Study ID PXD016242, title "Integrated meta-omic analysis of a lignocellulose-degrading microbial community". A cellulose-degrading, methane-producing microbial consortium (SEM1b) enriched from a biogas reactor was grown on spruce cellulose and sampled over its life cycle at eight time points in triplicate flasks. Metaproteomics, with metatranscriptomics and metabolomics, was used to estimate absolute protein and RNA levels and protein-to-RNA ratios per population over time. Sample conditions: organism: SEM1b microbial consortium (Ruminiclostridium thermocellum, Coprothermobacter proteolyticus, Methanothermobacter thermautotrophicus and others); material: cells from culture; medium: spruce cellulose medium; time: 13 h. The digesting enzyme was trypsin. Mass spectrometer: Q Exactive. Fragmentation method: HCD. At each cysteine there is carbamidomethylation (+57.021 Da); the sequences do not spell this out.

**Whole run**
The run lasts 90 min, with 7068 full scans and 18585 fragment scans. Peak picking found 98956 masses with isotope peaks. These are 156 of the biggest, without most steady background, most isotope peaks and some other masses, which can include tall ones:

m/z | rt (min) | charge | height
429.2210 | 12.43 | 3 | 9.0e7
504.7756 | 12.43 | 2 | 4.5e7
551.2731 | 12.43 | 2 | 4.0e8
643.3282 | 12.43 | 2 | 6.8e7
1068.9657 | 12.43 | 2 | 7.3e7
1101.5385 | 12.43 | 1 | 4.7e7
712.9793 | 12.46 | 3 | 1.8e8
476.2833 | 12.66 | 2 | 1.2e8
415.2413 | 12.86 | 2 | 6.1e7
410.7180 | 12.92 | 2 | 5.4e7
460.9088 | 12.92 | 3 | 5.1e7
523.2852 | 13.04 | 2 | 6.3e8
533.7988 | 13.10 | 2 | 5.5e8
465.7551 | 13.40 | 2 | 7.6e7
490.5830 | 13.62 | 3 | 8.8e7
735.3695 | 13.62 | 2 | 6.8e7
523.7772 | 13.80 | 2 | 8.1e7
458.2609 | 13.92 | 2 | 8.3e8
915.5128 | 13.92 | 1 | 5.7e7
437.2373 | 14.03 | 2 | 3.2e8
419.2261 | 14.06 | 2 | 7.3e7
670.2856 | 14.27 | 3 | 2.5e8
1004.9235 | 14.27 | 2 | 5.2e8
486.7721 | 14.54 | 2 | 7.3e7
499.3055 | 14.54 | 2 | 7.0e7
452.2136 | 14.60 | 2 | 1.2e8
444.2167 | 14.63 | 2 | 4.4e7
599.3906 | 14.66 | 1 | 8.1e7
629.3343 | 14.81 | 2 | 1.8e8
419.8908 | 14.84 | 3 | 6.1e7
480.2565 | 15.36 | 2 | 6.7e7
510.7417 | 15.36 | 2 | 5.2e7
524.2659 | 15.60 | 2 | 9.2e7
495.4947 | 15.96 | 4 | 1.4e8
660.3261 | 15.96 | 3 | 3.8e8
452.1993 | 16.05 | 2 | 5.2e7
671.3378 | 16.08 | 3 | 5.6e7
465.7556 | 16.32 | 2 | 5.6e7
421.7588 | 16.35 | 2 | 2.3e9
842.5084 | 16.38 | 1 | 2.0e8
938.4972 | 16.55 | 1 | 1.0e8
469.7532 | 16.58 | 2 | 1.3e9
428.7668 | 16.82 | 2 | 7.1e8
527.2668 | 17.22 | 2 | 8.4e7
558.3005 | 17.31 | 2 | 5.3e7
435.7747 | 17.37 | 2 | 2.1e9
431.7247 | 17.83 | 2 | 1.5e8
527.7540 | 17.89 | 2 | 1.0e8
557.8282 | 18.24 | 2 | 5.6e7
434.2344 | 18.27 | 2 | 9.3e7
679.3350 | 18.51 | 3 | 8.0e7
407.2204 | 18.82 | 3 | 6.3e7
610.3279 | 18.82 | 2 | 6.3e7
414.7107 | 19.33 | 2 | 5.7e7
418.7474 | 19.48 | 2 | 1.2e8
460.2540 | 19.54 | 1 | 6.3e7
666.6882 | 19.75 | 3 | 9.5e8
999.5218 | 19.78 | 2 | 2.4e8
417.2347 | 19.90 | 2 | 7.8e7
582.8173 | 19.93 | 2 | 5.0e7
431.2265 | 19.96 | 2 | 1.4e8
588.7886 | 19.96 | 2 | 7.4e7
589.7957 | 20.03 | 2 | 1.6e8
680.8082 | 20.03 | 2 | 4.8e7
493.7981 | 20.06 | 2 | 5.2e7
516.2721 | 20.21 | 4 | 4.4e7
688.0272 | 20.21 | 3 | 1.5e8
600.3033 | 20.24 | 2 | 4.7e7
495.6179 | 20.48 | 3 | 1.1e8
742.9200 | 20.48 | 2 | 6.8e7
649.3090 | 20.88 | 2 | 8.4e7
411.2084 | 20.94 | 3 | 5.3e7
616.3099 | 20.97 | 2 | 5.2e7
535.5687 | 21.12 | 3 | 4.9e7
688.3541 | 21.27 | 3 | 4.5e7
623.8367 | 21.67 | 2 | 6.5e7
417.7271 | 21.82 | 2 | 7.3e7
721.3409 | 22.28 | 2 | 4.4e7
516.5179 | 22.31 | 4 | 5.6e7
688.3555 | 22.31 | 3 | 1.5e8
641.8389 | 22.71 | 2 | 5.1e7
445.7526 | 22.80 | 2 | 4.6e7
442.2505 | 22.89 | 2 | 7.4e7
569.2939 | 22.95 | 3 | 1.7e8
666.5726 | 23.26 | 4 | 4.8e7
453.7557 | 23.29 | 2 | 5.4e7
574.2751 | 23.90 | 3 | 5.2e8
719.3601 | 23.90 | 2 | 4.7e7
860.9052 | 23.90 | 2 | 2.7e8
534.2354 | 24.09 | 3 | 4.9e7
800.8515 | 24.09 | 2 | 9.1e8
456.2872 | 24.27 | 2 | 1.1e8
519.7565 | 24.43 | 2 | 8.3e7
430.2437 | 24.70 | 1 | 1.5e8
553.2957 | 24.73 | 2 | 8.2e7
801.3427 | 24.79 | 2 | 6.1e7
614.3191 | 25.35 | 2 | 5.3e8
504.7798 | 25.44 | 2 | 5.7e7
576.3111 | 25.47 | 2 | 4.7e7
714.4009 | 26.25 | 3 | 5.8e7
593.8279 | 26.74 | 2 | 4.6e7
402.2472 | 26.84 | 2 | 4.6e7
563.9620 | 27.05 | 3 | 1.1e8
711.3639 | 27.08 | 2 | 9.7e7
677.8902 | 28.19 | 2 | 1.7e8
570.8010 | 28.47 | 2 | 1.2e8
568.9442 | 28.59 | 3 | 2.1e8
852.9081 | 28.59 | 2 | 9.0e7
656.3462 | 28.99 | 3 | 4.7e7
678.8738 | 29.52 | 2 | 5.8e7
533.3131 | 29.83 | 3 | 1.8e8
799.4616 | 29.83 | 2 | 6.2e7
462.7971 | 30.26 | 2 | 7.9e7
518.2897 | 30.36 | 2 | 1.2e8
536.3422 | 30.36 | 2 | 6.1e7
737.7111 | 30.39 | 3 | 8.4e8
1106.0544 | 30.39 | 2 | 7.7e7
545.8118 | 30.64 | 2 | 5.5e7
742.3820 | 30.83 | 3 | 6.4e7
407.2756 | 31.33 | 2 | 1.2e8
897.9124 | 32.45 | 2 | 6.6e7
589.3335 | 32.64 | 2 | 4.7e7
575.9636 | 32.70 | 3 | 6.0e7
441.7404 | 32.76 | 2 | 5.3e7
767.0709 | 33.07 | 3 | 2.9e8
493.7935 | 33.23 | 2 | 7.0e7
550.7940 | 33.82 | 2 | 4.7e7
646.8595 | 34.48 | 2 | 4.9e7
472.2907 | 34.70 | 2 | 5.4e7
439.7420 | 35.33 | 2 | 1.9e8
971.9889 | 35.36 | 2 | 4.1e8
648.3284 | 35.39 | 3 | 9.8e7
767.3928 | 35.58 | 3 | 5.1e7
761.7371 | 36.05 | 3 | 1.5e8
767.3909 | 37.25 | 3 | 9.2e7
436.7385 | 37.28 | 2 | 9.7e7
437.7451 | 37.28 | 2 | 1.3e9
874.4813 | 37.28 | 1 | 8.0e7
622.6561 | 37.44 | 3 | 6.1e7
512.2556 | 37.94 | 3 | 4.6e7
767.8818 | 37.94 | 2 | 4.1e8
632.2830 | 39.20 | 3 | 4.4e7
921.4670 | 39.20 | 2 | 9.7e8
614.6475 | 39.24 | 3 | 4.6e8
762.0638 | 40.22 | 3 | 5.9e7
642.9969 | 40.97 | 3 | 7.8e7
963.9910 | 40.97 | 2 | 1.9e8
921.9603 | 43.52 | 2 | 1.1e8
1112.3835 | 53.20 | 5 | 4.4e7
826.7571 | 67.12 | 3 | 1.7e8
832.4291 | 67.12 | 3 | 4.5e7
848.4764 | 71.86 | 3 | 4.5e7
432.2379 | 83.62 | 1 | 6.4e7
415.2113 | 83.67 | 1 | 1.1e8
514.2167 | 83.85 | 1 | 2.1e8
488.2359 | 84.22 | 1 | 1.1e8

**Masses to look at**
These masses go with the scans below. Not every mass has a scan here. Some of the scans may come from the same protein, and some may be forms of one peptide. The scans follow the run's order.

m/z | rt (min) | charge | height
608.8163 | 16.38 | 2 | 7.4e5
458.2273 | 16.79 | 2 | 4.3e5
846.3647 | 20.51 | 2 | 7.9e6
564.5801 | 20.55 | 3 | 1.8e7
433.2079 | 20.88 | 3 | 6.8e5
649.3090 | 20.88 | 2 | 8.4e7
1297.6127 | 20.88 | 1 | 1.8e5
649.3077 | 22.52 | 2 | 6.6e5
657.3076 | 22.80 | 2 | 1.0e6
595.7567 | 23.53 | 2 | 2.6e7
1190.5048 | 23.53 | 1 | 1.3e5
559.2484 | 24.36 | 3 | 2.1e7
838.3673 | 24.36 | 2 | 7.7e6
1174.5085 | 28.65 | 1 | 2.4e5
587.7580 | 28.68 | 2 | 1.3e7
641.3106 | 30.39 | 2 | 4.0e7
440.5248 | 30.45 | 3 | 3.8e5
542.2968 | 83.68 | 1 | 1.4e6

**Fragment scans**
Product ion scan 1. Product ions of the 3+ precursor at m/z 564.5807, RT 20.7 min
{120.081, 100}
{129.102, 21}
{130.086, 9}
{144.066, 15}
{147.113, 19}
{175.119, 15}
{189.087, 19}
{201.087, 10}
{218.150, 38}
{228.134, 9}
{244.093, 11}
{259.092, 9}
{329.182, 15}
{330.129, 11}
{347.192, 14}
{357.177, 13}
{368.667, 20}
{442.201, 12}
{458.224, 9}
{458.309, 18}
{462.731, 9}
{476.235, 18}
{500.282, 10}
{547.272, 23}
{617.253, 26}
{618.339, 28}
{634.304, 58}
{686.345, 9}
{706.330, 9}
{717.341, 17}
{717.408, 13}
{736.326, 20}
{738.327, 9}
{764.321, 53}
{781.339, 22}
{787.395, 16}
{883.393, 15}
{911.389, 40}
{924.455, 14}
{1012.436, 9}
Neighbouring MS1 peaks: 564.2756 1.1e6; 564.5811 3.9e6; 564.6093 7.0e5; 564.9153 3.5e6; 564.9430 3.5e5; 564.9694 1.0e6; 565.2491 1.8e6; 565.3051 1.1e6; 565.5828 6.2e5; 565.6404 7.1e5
Labelled peaks: 147.113 is y_1, 218.150 is y_2, 347.192 is y_3, 476.235 is y_4, 547.272 is y_5, 634.304 is y_6, 781.339 is y_7, 738.327 is y_12 2+, 617.253 is b_5, 764.321 is b_6, 911.389 is b_7, 129.102 is y_1-H2O, 130.086 is y_1-NH3, 329.182 is y_3-H2O, 458.224 is y_4-H2O, 717.341 is y_7-CH4SO, 706.330 is y_12-CH4SO 2+, 189.087 is a_2, 736.326 is a_6, 883.393 is a_7, 201.087 is int. AE, 259.092 is int. EE, 330.129 is int. AEE, 120.081 is F immonium
Peptide: DTERDFFM[Oxidation]SAEEAK - confident

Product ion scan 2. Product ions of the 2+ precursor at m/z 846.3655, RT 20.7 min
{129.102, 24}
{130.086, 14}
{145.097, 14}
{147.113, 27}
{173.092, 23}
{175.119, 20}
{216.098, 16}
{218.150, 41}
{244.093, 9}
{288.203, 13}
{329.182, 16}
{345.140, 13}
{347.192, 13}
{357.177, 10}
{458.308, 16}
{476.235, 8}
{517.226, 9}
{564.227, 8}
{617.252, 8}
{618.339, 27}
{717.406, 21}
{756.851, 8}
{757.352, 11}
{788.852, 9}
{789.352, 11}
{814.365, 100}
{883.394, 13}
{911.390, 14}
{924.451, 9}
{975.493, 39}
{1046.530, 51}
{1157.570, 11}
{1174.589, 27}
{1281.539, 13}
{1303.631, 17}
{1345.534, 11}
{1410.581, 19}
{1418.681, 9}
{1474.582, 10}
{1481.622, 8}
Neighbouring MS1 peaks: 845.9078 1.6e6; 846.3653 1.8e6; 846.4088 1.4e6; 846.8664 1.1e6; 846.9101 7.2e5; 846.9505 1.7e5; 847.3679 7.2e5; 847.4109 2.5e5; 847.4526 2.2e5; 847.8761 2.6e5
Same neutral mass as scan 1, at another charge and at about the same time. Shared peaks include scan 1's b_5, b_7, y_1, y_2, y_3 and y_4.
Labelled peaks: 147.113 is y_1, 218.150 is y_2, 347.192 is y_3, 476.235 is y_4, 788.852 is y_13 2+, 617.252 is b_5, 911.390 is b_7, 1345.534 is b_11, 1474.582 is b_12, 129.102 is y_1-H2O, 130.086 is y_1-NH3, 329.182 is y_3-H2O, 756.851 is y_13-CH4SO 2+, 564.227 is b_9-H2O 2+, 1281.539 is b_11-CH4SO, 1410.581 is b_12-CH4SO, 1481.622 is b_13-CH4SO, 883.394 is a_7, 814.365 is parent-CH4SO 2+, 757.352 is y_13-CH4SO 2+ M+1, 789.352 is y_13 2+ M+1
Peptide: DTERDFFM[Oxidation]SAEEAK - confident
Apparently also in the isolation window: TATNEQAEEVCGIIR (2+), giving 173.092 is b_2, 175.119 is y_1, 288.203 is y_2, 458.308 is y_4, 517.226 is b_5, 618.339 is y_5, 717.406 is y_6, 975.493 is y_8, 1046.530 is y_9, 1174.589 is y_10, 1303.631 is y_11

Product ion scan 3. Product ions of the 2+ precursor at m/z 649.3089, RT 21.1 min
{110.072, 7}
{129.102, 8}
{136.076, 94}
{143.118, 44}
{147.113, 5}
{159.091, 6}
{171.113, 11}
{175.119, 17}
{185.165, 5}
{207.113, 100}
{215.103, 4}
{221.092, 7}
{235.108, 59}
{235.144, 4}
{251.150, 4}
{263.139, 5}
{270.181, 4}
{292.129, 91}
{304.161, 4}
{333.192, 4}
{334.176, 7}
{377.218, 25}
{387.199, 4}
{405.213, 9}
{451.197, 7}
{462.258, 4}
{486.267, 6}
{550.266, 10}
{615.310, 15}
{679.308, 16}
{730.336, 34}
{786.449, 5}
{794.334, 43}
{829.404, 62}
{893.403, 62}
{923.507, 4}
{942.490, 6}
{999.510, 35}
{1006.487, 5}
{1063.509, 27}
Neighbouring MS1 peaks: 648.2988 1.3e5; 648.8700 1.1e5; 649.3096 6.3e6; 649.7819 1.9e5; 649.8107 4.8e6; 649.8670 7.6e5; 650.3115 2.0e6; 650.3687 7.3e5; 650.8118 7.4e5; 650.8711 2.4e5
Labelled peaks: 175.119 is y_1, 304.161 is y_2, 451.197 is y_3, 550.266 is y_4, 679.308 is y_5, 794.334 is y_6, 893.403 is y_7, 1006.487 is y_8, 1063.509 is y_9, 235.108 is b_2, 292.129 is b_3, 405.213 is b_4, 615.310 is y_5-CH4SO, 942.490 is y_8-CH4SO, 999.510 is y_9-CH4SO, 387.199 is b_4-H2O, 486.267 is b_5-H2O, 730.336 is b_7-H2O, 829.404 is b_8-H2O, 207.113 is a_2, 377.218 is a_4, 143.118 is int. GI-CO, 171.113 is int. GI, 215.103 is int. VD, 221.092 is int. YG, 270.181 is int. GIV, 334.176 is int. YGI, 136.076 is Y immonium
Peptide: AYGIVDEVM[Oxidation]ER - confident

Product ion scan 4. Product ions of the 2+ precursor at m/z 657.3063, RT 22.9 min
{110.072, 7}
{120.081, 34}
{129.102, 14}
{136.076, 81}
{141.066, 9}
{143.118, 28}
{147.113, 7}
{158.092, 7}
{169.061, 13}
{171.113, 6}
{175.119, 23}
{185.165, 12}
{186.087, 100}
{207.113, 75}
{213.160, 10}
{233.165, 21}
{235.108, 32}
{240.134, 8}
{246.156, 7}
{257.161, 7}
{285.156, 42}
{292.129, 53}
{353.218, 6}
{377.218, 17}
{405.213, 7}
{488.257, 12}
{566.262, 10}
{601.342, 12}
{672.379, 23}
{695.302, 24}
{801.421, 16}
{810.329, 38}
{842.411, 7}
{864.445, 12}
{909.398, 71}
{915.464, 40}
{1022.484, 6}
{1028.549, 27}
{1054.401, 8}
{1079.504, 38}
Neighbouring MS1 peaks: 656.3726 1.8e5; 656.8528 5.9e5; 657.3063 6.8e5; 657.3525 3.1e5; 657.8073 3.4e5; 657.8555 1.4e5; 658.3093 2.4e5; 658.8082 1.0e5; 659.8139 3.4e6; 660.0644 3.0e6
Relative to scan 3, this peptide measures about 15.99 Da heavier. Recurring here: scan 3's b_2, b_3, b_4 and y_1. Moved by the same mass: that scan's y_4 to 566.262, y_5 to 695.302, y_6 to 810.329, y_7 to 909.398, y_8 to 1022.484.
Labelled peaks: 175.119 is y_1, 566.262 is y_4, 695.302 is y_5, 810.329 is y_6, 909.398 is y_7, 1022.484 is y_8, 1079.504 is y_9, 235.108 is b_2, 292.129 is b_3, 405.213 is b_4, 158.092 is y_1-NH3, 207.113 is a_2, 377.218 is a_4, 143.118 is int. GI-CO, 171.113 is int. GI, 185.165 is int. IV-CO, 213.160 is int. IV, 136.076 is Y immonium
Peptide: AYGIVDEVM[Dioxidation]ER - probable

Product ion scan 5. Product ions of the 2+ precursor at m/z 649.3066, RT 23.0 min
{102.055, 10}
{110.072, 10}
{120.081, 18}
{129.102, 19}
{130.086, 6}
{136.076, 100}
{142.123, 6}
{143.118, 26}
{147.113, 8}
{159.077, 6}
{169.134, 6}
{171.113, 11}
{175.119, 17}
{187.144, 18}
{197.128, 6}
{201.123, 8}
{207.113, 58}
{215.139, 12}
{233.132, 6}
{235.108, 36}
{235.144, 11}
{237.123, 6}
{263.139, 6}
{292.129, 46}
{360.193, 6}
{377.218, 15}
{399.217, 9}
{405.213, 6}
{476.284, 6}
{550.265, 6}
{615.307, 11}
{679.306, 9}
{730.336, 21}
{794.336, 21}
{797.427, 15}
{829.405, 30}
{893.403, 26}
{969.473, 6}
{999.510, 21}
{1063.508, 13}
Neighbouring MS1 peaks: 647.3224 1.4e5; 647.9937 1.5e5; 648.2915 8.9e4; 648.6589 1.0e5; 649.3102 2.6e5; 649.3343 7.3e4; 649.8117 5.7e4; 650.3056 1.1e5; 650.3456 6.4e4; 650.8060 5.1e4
The same precursor as scan 3, but 2 min later. Shared peaks include that scan's b_3, b_4, y_1, y_4, y_5, y_6, y_7 and y_9.
Labelled peaks: 175.119 is y_1, 550.265 is y_4, 679.306 is y_5, 794.336 is y_6, 893.403 is y_7, 1063.508 is y_9, 235.108 is b_2, 292.129 is b_3, 405.213 is b_4, 615.307 is y_5-CH4SO, 999.510 is y_9-CH4SO, 730.336 is b_7-H2O, 829.405 is b_8-H2O, 207.113 is a_2, 377.218 is a_4, 143.118 is int. GI-CO, 171.113 is int. GI, 102.055 is E immonium, 136.076 is Y immonium
Peptide: AYGIVDEVM[Oxidation]ER - confident

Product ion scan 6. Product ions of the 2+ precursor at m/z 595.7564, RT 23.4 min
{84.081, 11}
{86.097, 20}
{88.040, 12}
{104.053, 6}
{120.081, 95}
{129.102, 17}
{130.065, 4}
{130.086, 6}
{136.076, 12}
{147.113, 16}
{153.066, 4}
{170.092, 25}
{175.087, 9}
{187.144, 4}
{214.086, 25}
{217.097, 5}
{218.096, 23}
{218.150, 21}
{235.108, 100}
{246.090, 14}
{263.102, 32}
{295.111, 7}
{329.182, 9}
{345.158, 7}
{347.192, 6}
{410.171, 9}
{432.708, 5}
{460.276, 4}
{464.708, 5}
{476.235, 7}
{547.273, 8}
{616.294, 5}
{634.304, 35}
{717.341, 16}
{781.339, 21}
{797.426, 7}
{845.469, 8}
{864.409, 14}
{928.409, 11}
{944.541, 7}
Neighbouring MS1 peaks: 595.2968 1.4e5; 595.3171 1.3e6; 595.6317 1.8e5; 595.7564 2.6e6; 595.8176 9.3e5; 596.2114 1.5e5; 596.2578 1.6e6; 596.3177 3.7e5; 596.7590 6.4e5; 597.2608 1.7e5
Relative to scan 2, this peptide measures about 501.22 Da lighter. Shared peaks include scan 2's y_1, y_2, y_3 and y_4. Moved by the same mass: that scan's b_7 to 410.171 (b_3 here).
Labelled peaks: 147.113 is y_1, 218.150 is y_2, 347.192 is y_3, 476.235 is y_4, 547.273 is y_5, 634.304 is y_6, 781.339 is y_7, 928.409 is y_8, 464.708 is y_8 2+, 263.102 is b_2, 410.171 is b_3, 129.102 is y_1-H2O, 130.086 is y_1-NH3, 329.182 is y_3-H2O, 616.294 is y_6-H2O, 717.341 is y_7-CH4SO, 864.409 is y_8-CH4SO, 432.708 is y_8-CH4SO 2+, 88.040 is a_1, 235.108 is a_2, 295.111 is int. FM[Oxidation], 84.081 is K-NH3 immonium, 104.053 is M immonium, 120.081 is F immonium
Peptide: DFFM[Oxidation]SAEEAK - confident

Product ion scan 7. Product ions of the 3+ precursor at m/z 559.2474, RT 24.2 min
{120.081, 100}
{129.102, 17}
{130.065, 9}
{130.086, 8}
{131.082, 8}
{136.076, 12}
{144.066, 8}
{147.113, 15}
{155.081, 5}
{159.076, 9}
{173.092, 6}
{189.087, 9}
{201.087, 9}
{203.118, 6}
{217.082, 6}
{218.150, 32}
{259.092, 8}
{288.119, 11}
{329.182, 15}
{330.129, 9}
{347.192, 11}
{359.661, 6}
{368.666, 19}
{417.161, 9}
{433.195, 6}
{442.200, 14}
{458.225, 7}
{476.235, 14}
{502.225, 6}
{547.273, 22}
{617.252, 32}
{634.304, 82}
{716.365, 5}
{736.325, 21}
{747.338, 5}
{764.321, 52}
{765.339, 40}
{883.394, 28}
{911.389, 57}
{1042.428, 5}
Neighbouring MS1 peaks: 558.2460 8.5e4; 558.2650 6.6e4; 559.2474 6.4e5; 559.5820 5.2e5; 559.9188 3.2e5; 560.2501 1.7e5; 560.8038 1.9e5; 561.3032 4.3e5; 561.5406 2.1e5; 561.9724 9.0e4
Against scan 2, this peptide measures about 16.00 Da lighter. Shared peaks include scan 2's b_5, b_7, y_1, y_2, y_3 and y_4.
Labelled peaks: 147.113 is y_1, 218.150 is y_2, 347.192 is y_3, 476.235 is y_4, 547.273 is y_5, 634.304 is y_6, 765.339 is y_7, 217.082 is b_2, 502.225 is b_4, 617.252 is b_5, 764.321 is b_6, 911.389 is b_7, 1042.428 is b_8, 129.102 is y_1-H2O, 130.086 is y_1-NH3, 329.182 is y_3-H2O, 458.225 is y_4-H2O, 747.338 is y_7-H2O, 189.087 is a_2, 736.325 is a_6, 883.394 is a_7, 131.082 is int. SA-CO, 159.076 is int. SA, 173.092 is int. AE-CO, 201.087 is int. AE, 259.092 is int. EE, 288.119 is int. SAE, 330.129 is int. AEE, 417.161 is int. SAEE, 120.081 is F immonium
Peptide: DTERDFFMSAEEAK - confident

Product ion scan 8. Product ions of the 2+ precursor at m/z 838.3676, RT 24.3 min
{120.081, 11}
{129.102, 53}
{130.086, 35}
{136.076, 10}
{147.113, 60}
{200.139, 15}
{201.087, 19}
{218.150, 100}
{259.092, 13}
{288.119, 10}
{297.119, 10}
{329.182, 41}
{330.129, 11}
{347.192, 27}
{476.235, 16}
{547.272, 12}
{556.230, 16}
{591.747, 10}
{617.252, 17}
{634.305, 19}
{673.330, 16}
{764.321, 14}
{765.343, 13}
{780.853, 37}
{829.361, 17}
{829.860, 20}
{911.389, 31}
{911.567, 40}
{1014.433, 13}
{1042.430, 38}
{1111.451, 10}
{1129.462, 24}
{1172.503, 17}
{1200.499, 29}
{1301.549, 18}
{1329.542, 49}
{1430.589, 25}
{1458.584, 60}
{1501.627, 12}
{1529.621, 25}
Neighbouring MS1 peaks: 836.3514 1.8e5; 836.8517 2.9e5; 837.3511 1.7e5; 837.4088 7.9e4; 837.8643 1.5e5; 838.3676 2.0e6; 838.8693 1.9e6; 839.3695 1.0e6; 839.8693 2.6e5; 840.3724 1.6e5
Same neutral mass as scan 7, at another charge and at about the same time. Shared peaks include that scan's b_8, y_1, y_2, y_3, y_4, y_5, y_6 and y_7.
Labelled peaks: 147.113 is y_1, 218.150 is y_2, 347.192 is y_3, 476.235 is y_4, 547.272 is y_5, 634.305 is y_6, 765.343 is y_7, 780.853 is y_13 2+, 617.252 is b_5, 764.321 is b_6, 911.389 is b_7, 1042.430 is b_8, 1129.462 is b_9, 1200.499 is b_10, 1329.542 is b_11, 1458.584 is b_12, 1529.621 is b_13, 129.102 is y_1-H2O, 130.086 is y_1-NH3, 200.139 is y_2-H2O, 329.182 is y_3-H2O, 1111.451 is b_9-H2O, 556.230 is b_9-H2O 2+, 591.747 is b_10-H2O 2+, 1014.433 is a_8, 1172.503 is a_10, 1301.549 is a_11, 1430.589 is a_12, 1501.627 is a_13, 829.361 is parent-H2O 2+, 829.860 is parent-NH3 2+, 201.087 is int. AE, 259.092 is int. EE, 288.119 is int. SAE, 330.129 is int. AEE, 120.081 is F immonium
Peptide: DTERDFFMSAEEAK - confident

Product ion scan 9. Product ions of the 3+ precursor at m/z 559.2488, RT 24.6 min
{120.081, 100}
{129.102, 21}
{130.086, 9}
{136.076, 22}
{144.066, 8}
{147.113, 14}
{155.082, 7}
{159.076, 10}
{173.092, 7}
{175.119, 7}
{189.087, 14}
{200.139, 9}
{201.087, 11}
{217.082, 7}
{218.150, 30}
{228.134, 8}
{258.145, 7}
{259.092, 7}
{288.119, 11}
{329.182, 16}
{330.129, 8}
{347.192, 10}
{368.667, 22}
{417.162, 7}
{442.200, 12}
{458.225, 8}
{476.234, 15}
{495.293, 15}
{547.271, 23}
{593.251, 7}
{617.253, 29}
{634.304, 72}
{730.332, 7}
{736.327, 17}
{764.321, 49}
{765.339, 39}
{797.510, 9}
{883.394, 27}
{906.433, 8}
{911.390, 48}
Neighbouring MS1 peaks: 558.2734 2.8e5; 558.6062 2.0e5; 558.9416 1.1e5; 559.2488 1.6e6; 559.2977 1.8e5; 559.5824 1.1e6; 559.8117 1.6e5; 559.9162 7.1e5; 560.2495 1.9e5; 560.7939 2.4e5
The same neutral mass as scan 8, at another charge and at about the same time. The peaks in common include that scan's b_7, y_1, y_2, y_3, y_4, y_5, y_6 and y_7.
Labelled peaks: 147.113 is y_1, 218.150 is y_2, 347.192 is y_3, 476.234 is y_4, 547.271 is y_5, 634.304 is y_6, 765.339 is y_7, 730.332 is y_12 2+, 217.082 is b_2, 617.253 is b_5, 764.321 is b_6, 911.390 is b_7, 129.102 is y_1-H2O, 130.086 is y_1-NH3, 200.139 is y_2-H2O, 329.182 is y_3-H2O, 458.225 is y_4-H2O, 189.087 is a_2, 736.327 is a_6, 883.394 is a_7, 159.076 is int. SA, 173.092 is int. AE-CO, 201.087 is int. AE, 259.092 is int. EE, 288.119 is int. SAE, 330.129 is int. AEE, 417.162 is int. SAEE, 120.081 is F immonium
Peptide: DTERDFFMSAEEAK - confident

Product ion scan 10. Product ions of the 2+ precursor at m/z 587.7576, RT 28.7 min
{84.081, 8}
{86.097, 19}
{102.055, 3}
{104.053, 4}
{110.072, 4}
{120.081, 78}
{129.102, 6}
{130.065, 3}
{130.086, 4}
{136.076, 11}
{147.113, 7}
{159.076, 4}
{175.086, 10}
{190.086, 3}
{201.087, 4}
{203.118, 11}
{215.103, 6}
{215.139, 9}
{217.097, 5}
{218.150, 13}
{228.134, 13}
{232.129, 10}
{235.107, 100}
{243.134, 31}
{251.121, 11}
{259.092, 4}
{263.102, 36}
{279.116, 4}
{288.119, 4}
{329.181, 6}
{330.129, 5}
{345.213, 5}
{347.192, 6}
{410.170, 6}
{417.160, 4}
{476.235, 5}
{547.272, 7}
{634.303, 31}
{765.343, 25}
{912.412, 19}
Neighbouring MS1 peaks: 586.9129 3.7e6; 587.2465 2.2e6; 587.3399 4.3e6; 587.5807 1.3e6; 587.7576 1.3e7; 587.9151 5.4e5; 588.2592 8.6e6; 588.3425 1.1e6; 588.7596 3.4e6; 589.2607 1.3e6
Against scan 6, this peptide measures about 16.00 Da lighter. The peaks in common include that scan's b_2, b_3, y_1, y_2, y_3, y_4, y_5 and y_6. Shifted by that mass: scan 6's y_7 to 765.343, y_8 to 912.412.
Labelled peaks: 147.113 is y_1, 218.150 is y_2, 347.192 is y_3, 476.235 is y_4, 547.272 is y_5, 634.303 is y_6, 765.343 is y_7, 912.412 is y_8, 263.102 is b_2, 410.170 is b_3, 129.102 is y_1-H2O, 130.086 is y_1-NH3, 329.181 is y_3-H2O, 235.107 is a_2, 159.076 is int. SA, 201.087 is int. AE, 251.121 is int. FM-CO, 259.092 is int. EE, 279.116 is int. FM, 288.119 is int. SAE, 330.129 is int. AEE, 417.160 is int. SAEE, 84.081 is K-NH3 immonium, 102.055 is E immonium, 104.053 is M immonium, 120.081 is F immonium
Peptide: DFFMSAEEAK - confident

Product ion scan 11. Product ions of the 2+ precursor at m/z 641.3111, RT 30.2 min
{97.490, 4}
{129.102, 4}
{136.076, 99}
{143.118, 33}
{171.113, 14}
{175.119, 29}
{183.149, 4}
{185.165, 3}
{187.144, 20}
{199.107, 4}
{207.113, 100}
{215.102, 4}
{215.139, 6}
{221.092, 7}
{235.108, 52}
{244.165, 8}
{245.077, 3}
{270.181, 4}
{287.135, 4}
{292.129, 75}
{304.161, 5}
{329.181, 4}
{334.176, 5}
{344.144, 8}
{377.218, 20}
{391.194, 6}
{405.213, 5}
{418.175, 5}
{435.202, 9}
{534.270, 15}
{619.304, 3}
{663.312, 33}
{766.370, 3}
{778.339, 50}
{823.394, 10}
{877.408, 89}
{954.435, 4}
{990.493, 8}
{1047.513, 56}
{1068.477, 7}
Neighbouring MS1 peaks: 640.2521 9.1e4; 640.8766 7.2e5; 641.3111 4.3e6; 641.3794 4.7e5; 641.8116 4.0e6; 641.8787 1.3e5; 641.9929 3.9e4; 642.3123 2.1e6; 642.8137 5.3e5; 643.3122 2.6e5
Compared with scan 5, this peptide measures about 15.99 Da lighter. Recurring here: that scan's b_2, b_3, b_4 and y_1. Moved by the same mass: scan 5's y_4 to 534.270, y_5 to 663.312, y_6 to 778.339, y_7 to 877.408, y_9 to 1047.513.
Labelled peaks: 175.119 is y_1, 304.161 is y_2, 435.202 is y_3, 534.270 is y_4, 663.312 is y_5, 778.339 is y_6, 877.408 is y_7, 990.493 is y_8, 1047.513 is y_9, 235.108 is b_2, 292.129 is b_3, 405.213 is b_4, 619.304 is b_6, 287.135 is y_2-NH3, 418.175 is y_3-NH3, 207.113 is a_2, 377.218 is a_4, 143.118 is int. GI-CO, 171.113 is int. GI, 215.102 is int. VD, 221.092 is int. YG, 245.077 is int. DE, 270.181 is int. GIV, 334.176 is int. YGI, 344.144 is int. VDE, 136.076 is Y immonium
Peptide: AYGIVDEVMER - confident

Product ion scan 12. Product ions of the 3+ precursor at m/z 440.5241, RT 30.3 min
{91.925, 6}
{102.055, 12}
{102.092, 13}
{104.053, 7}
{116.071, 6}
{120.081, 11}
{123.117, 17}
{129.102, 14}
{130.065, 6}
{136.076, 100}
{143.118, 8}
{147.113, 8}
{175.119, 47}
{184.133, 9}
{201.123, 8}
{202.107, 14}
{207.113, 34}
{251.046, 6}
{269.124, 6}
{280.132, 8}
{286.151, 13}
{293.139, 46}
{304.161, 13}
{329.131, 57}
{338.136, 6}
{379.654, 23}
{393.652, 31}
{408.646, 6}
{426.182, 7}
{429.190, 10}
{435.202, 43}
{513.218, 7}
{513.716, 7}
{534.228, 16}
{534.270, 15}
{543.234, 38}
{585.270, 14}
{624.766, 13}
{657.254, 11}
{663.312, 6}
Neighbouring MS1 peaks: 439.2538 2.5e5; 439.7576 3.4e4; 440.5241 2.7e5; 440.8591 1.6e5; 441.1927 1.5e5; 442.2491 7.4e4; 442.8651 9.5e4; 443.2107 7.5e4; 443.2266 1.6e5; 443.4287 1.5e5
Compared with scan 11, this peptide measures about 37.94 Da heavier. Shared peaks include that scan's y_1, y_2, y_3, y_4 and y_5. Shifted by that mass: scan 11's b_6 to 657.254.
Labelled peaks: 175.119 is y_1, 304.161 is y_2, 435.202 is y_3, 534.270 is y_4, 663.312 is y_5, 408.646 is y_6 2+, 543.234 is y_9 2+, 624.766 is y_10 2+, 657.254 is b_6, 286.151 is y_2-H2O, 534.228 is y_9-H2O 2+, 207.113 is a_2, 102.055 is E immonium, 104.053 is M immonium, 136.076 is Y immonium
Peptide: AYGIVDEVMER + a calcium ion in place of two protons (+37.947 Da) (site open) - probable

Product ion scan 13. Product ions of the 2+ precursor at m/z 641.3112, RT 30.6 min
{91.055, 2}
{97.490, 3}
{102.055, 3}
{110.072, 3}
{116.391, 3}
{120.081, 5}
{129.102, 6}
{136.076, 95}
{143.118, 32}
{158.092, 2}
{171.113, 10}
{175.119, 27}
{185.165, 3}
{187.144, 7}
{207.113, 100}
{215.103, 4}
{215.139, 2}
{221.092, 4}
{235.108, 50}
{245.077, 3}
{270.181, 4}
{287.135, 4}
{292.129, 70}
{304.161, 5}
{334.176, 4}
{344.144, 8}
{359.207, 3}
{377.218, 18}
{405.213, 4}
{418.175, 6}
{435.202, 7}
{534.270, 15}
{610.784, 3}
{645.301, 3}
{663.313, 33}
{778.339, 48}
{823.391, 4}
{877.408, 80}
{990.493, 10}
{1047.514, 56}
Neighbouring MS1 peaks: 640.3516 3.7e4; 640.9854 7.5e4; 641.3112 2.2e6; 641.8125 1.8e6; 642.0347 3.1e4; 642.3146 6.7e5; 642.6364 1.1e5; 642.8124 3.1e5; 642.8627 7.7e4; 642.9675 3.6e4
The same precursor as scan 11 and at about the same time. Shared peaks include scan 11's y_2, y_3, y_4, y_5, y_6, y_7, y_8 and y_9.
Labelled peaks: 175.119 is y_1, 304.161 is y_2, 435.202 is y_3, 534.270 is y_4, 663.313 is y_5, 778.339 is y_6, 877.408 is y_7, 990.493 is y_8, 1047.514 is y_9, 235.108 is b_2, 292.129 is b_3, 405.213 is b_4, 158.092 is y_1-NH3, 287.135 is y_2-NH3, 418.175 is y_3-NH3, 645.301 is y_5-H2O, 207.113 is a_2, 377.218 is a_4, 143.118 is int. GI-CO, 171.113 is int. GI, 215.103 is int. VD, 221.092 is int. YG, 245.077 is int. DE, 270.181 is int. GIV, 334.176 is int. YGI, 344.144 is int. VDE, 102.055 is E immonium, 136.076 is Y immonium
Peptide: AYGIVDEVMER - confident

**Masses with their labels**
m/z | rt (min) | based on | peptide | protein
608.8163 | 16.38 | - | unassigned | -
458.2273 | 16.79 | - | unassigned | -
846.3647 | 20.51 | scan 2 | DTERDFFM[Oxidation]SAEEAK | clpP
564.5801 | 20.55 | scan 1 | DTERDFFM[Oxidation]SAEEAK | clpP
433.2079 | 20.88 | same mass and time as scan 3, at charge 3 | AYGIVDEVM[Oxidation]ER | clpP
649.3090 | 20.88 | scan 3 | AYGIVDEVM[Oxidation]ER | clpP
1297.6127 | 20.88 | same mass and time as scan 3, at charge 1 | AYGIVDEVM[Oxidation]ER | clpP
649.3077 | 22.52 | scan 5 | AYGIVDEVM[Oxidation]ER | clpP
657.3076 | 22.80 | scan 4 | AYGIVDEVM[Dioxidation]ER | clpP
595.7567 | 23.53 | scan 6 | DFFM[Oxidation]SAEEAK | clpP
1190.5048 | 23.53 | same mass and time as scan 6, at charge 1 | DFFM[Oxidation]SAEEAK | clpP
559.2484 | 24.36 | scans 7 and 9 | DTERDFFMSAEEAK | clpP
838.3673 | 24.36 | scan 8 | DTERDFFMSAEEAK | clpP
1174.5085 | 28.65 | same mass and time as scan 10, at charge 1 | DFFMSAEEAK | clpP
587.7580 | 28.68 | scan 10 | DFFMSAEEAK | clpP
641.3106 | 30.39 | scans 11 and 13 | AYGIVDEVMER | clpP
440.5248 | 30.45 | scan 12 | AYGIVDEVMER and a calcium ion in place of two protons (+37.947 Da), position not fixed by the fragments | clpP
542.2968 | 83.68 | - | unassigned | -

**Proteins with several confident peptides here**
- Scans 1, 2, 3, 4, 5, 6, 7, 8, 9, 10, 11, 12 and 13: 3 peptides of ATP-dependent Clp protease proteolytic subunit (clpP, A3DJ10, Acetivibrio thermocellus). These scans cover residues 168-192 of its 194 residues.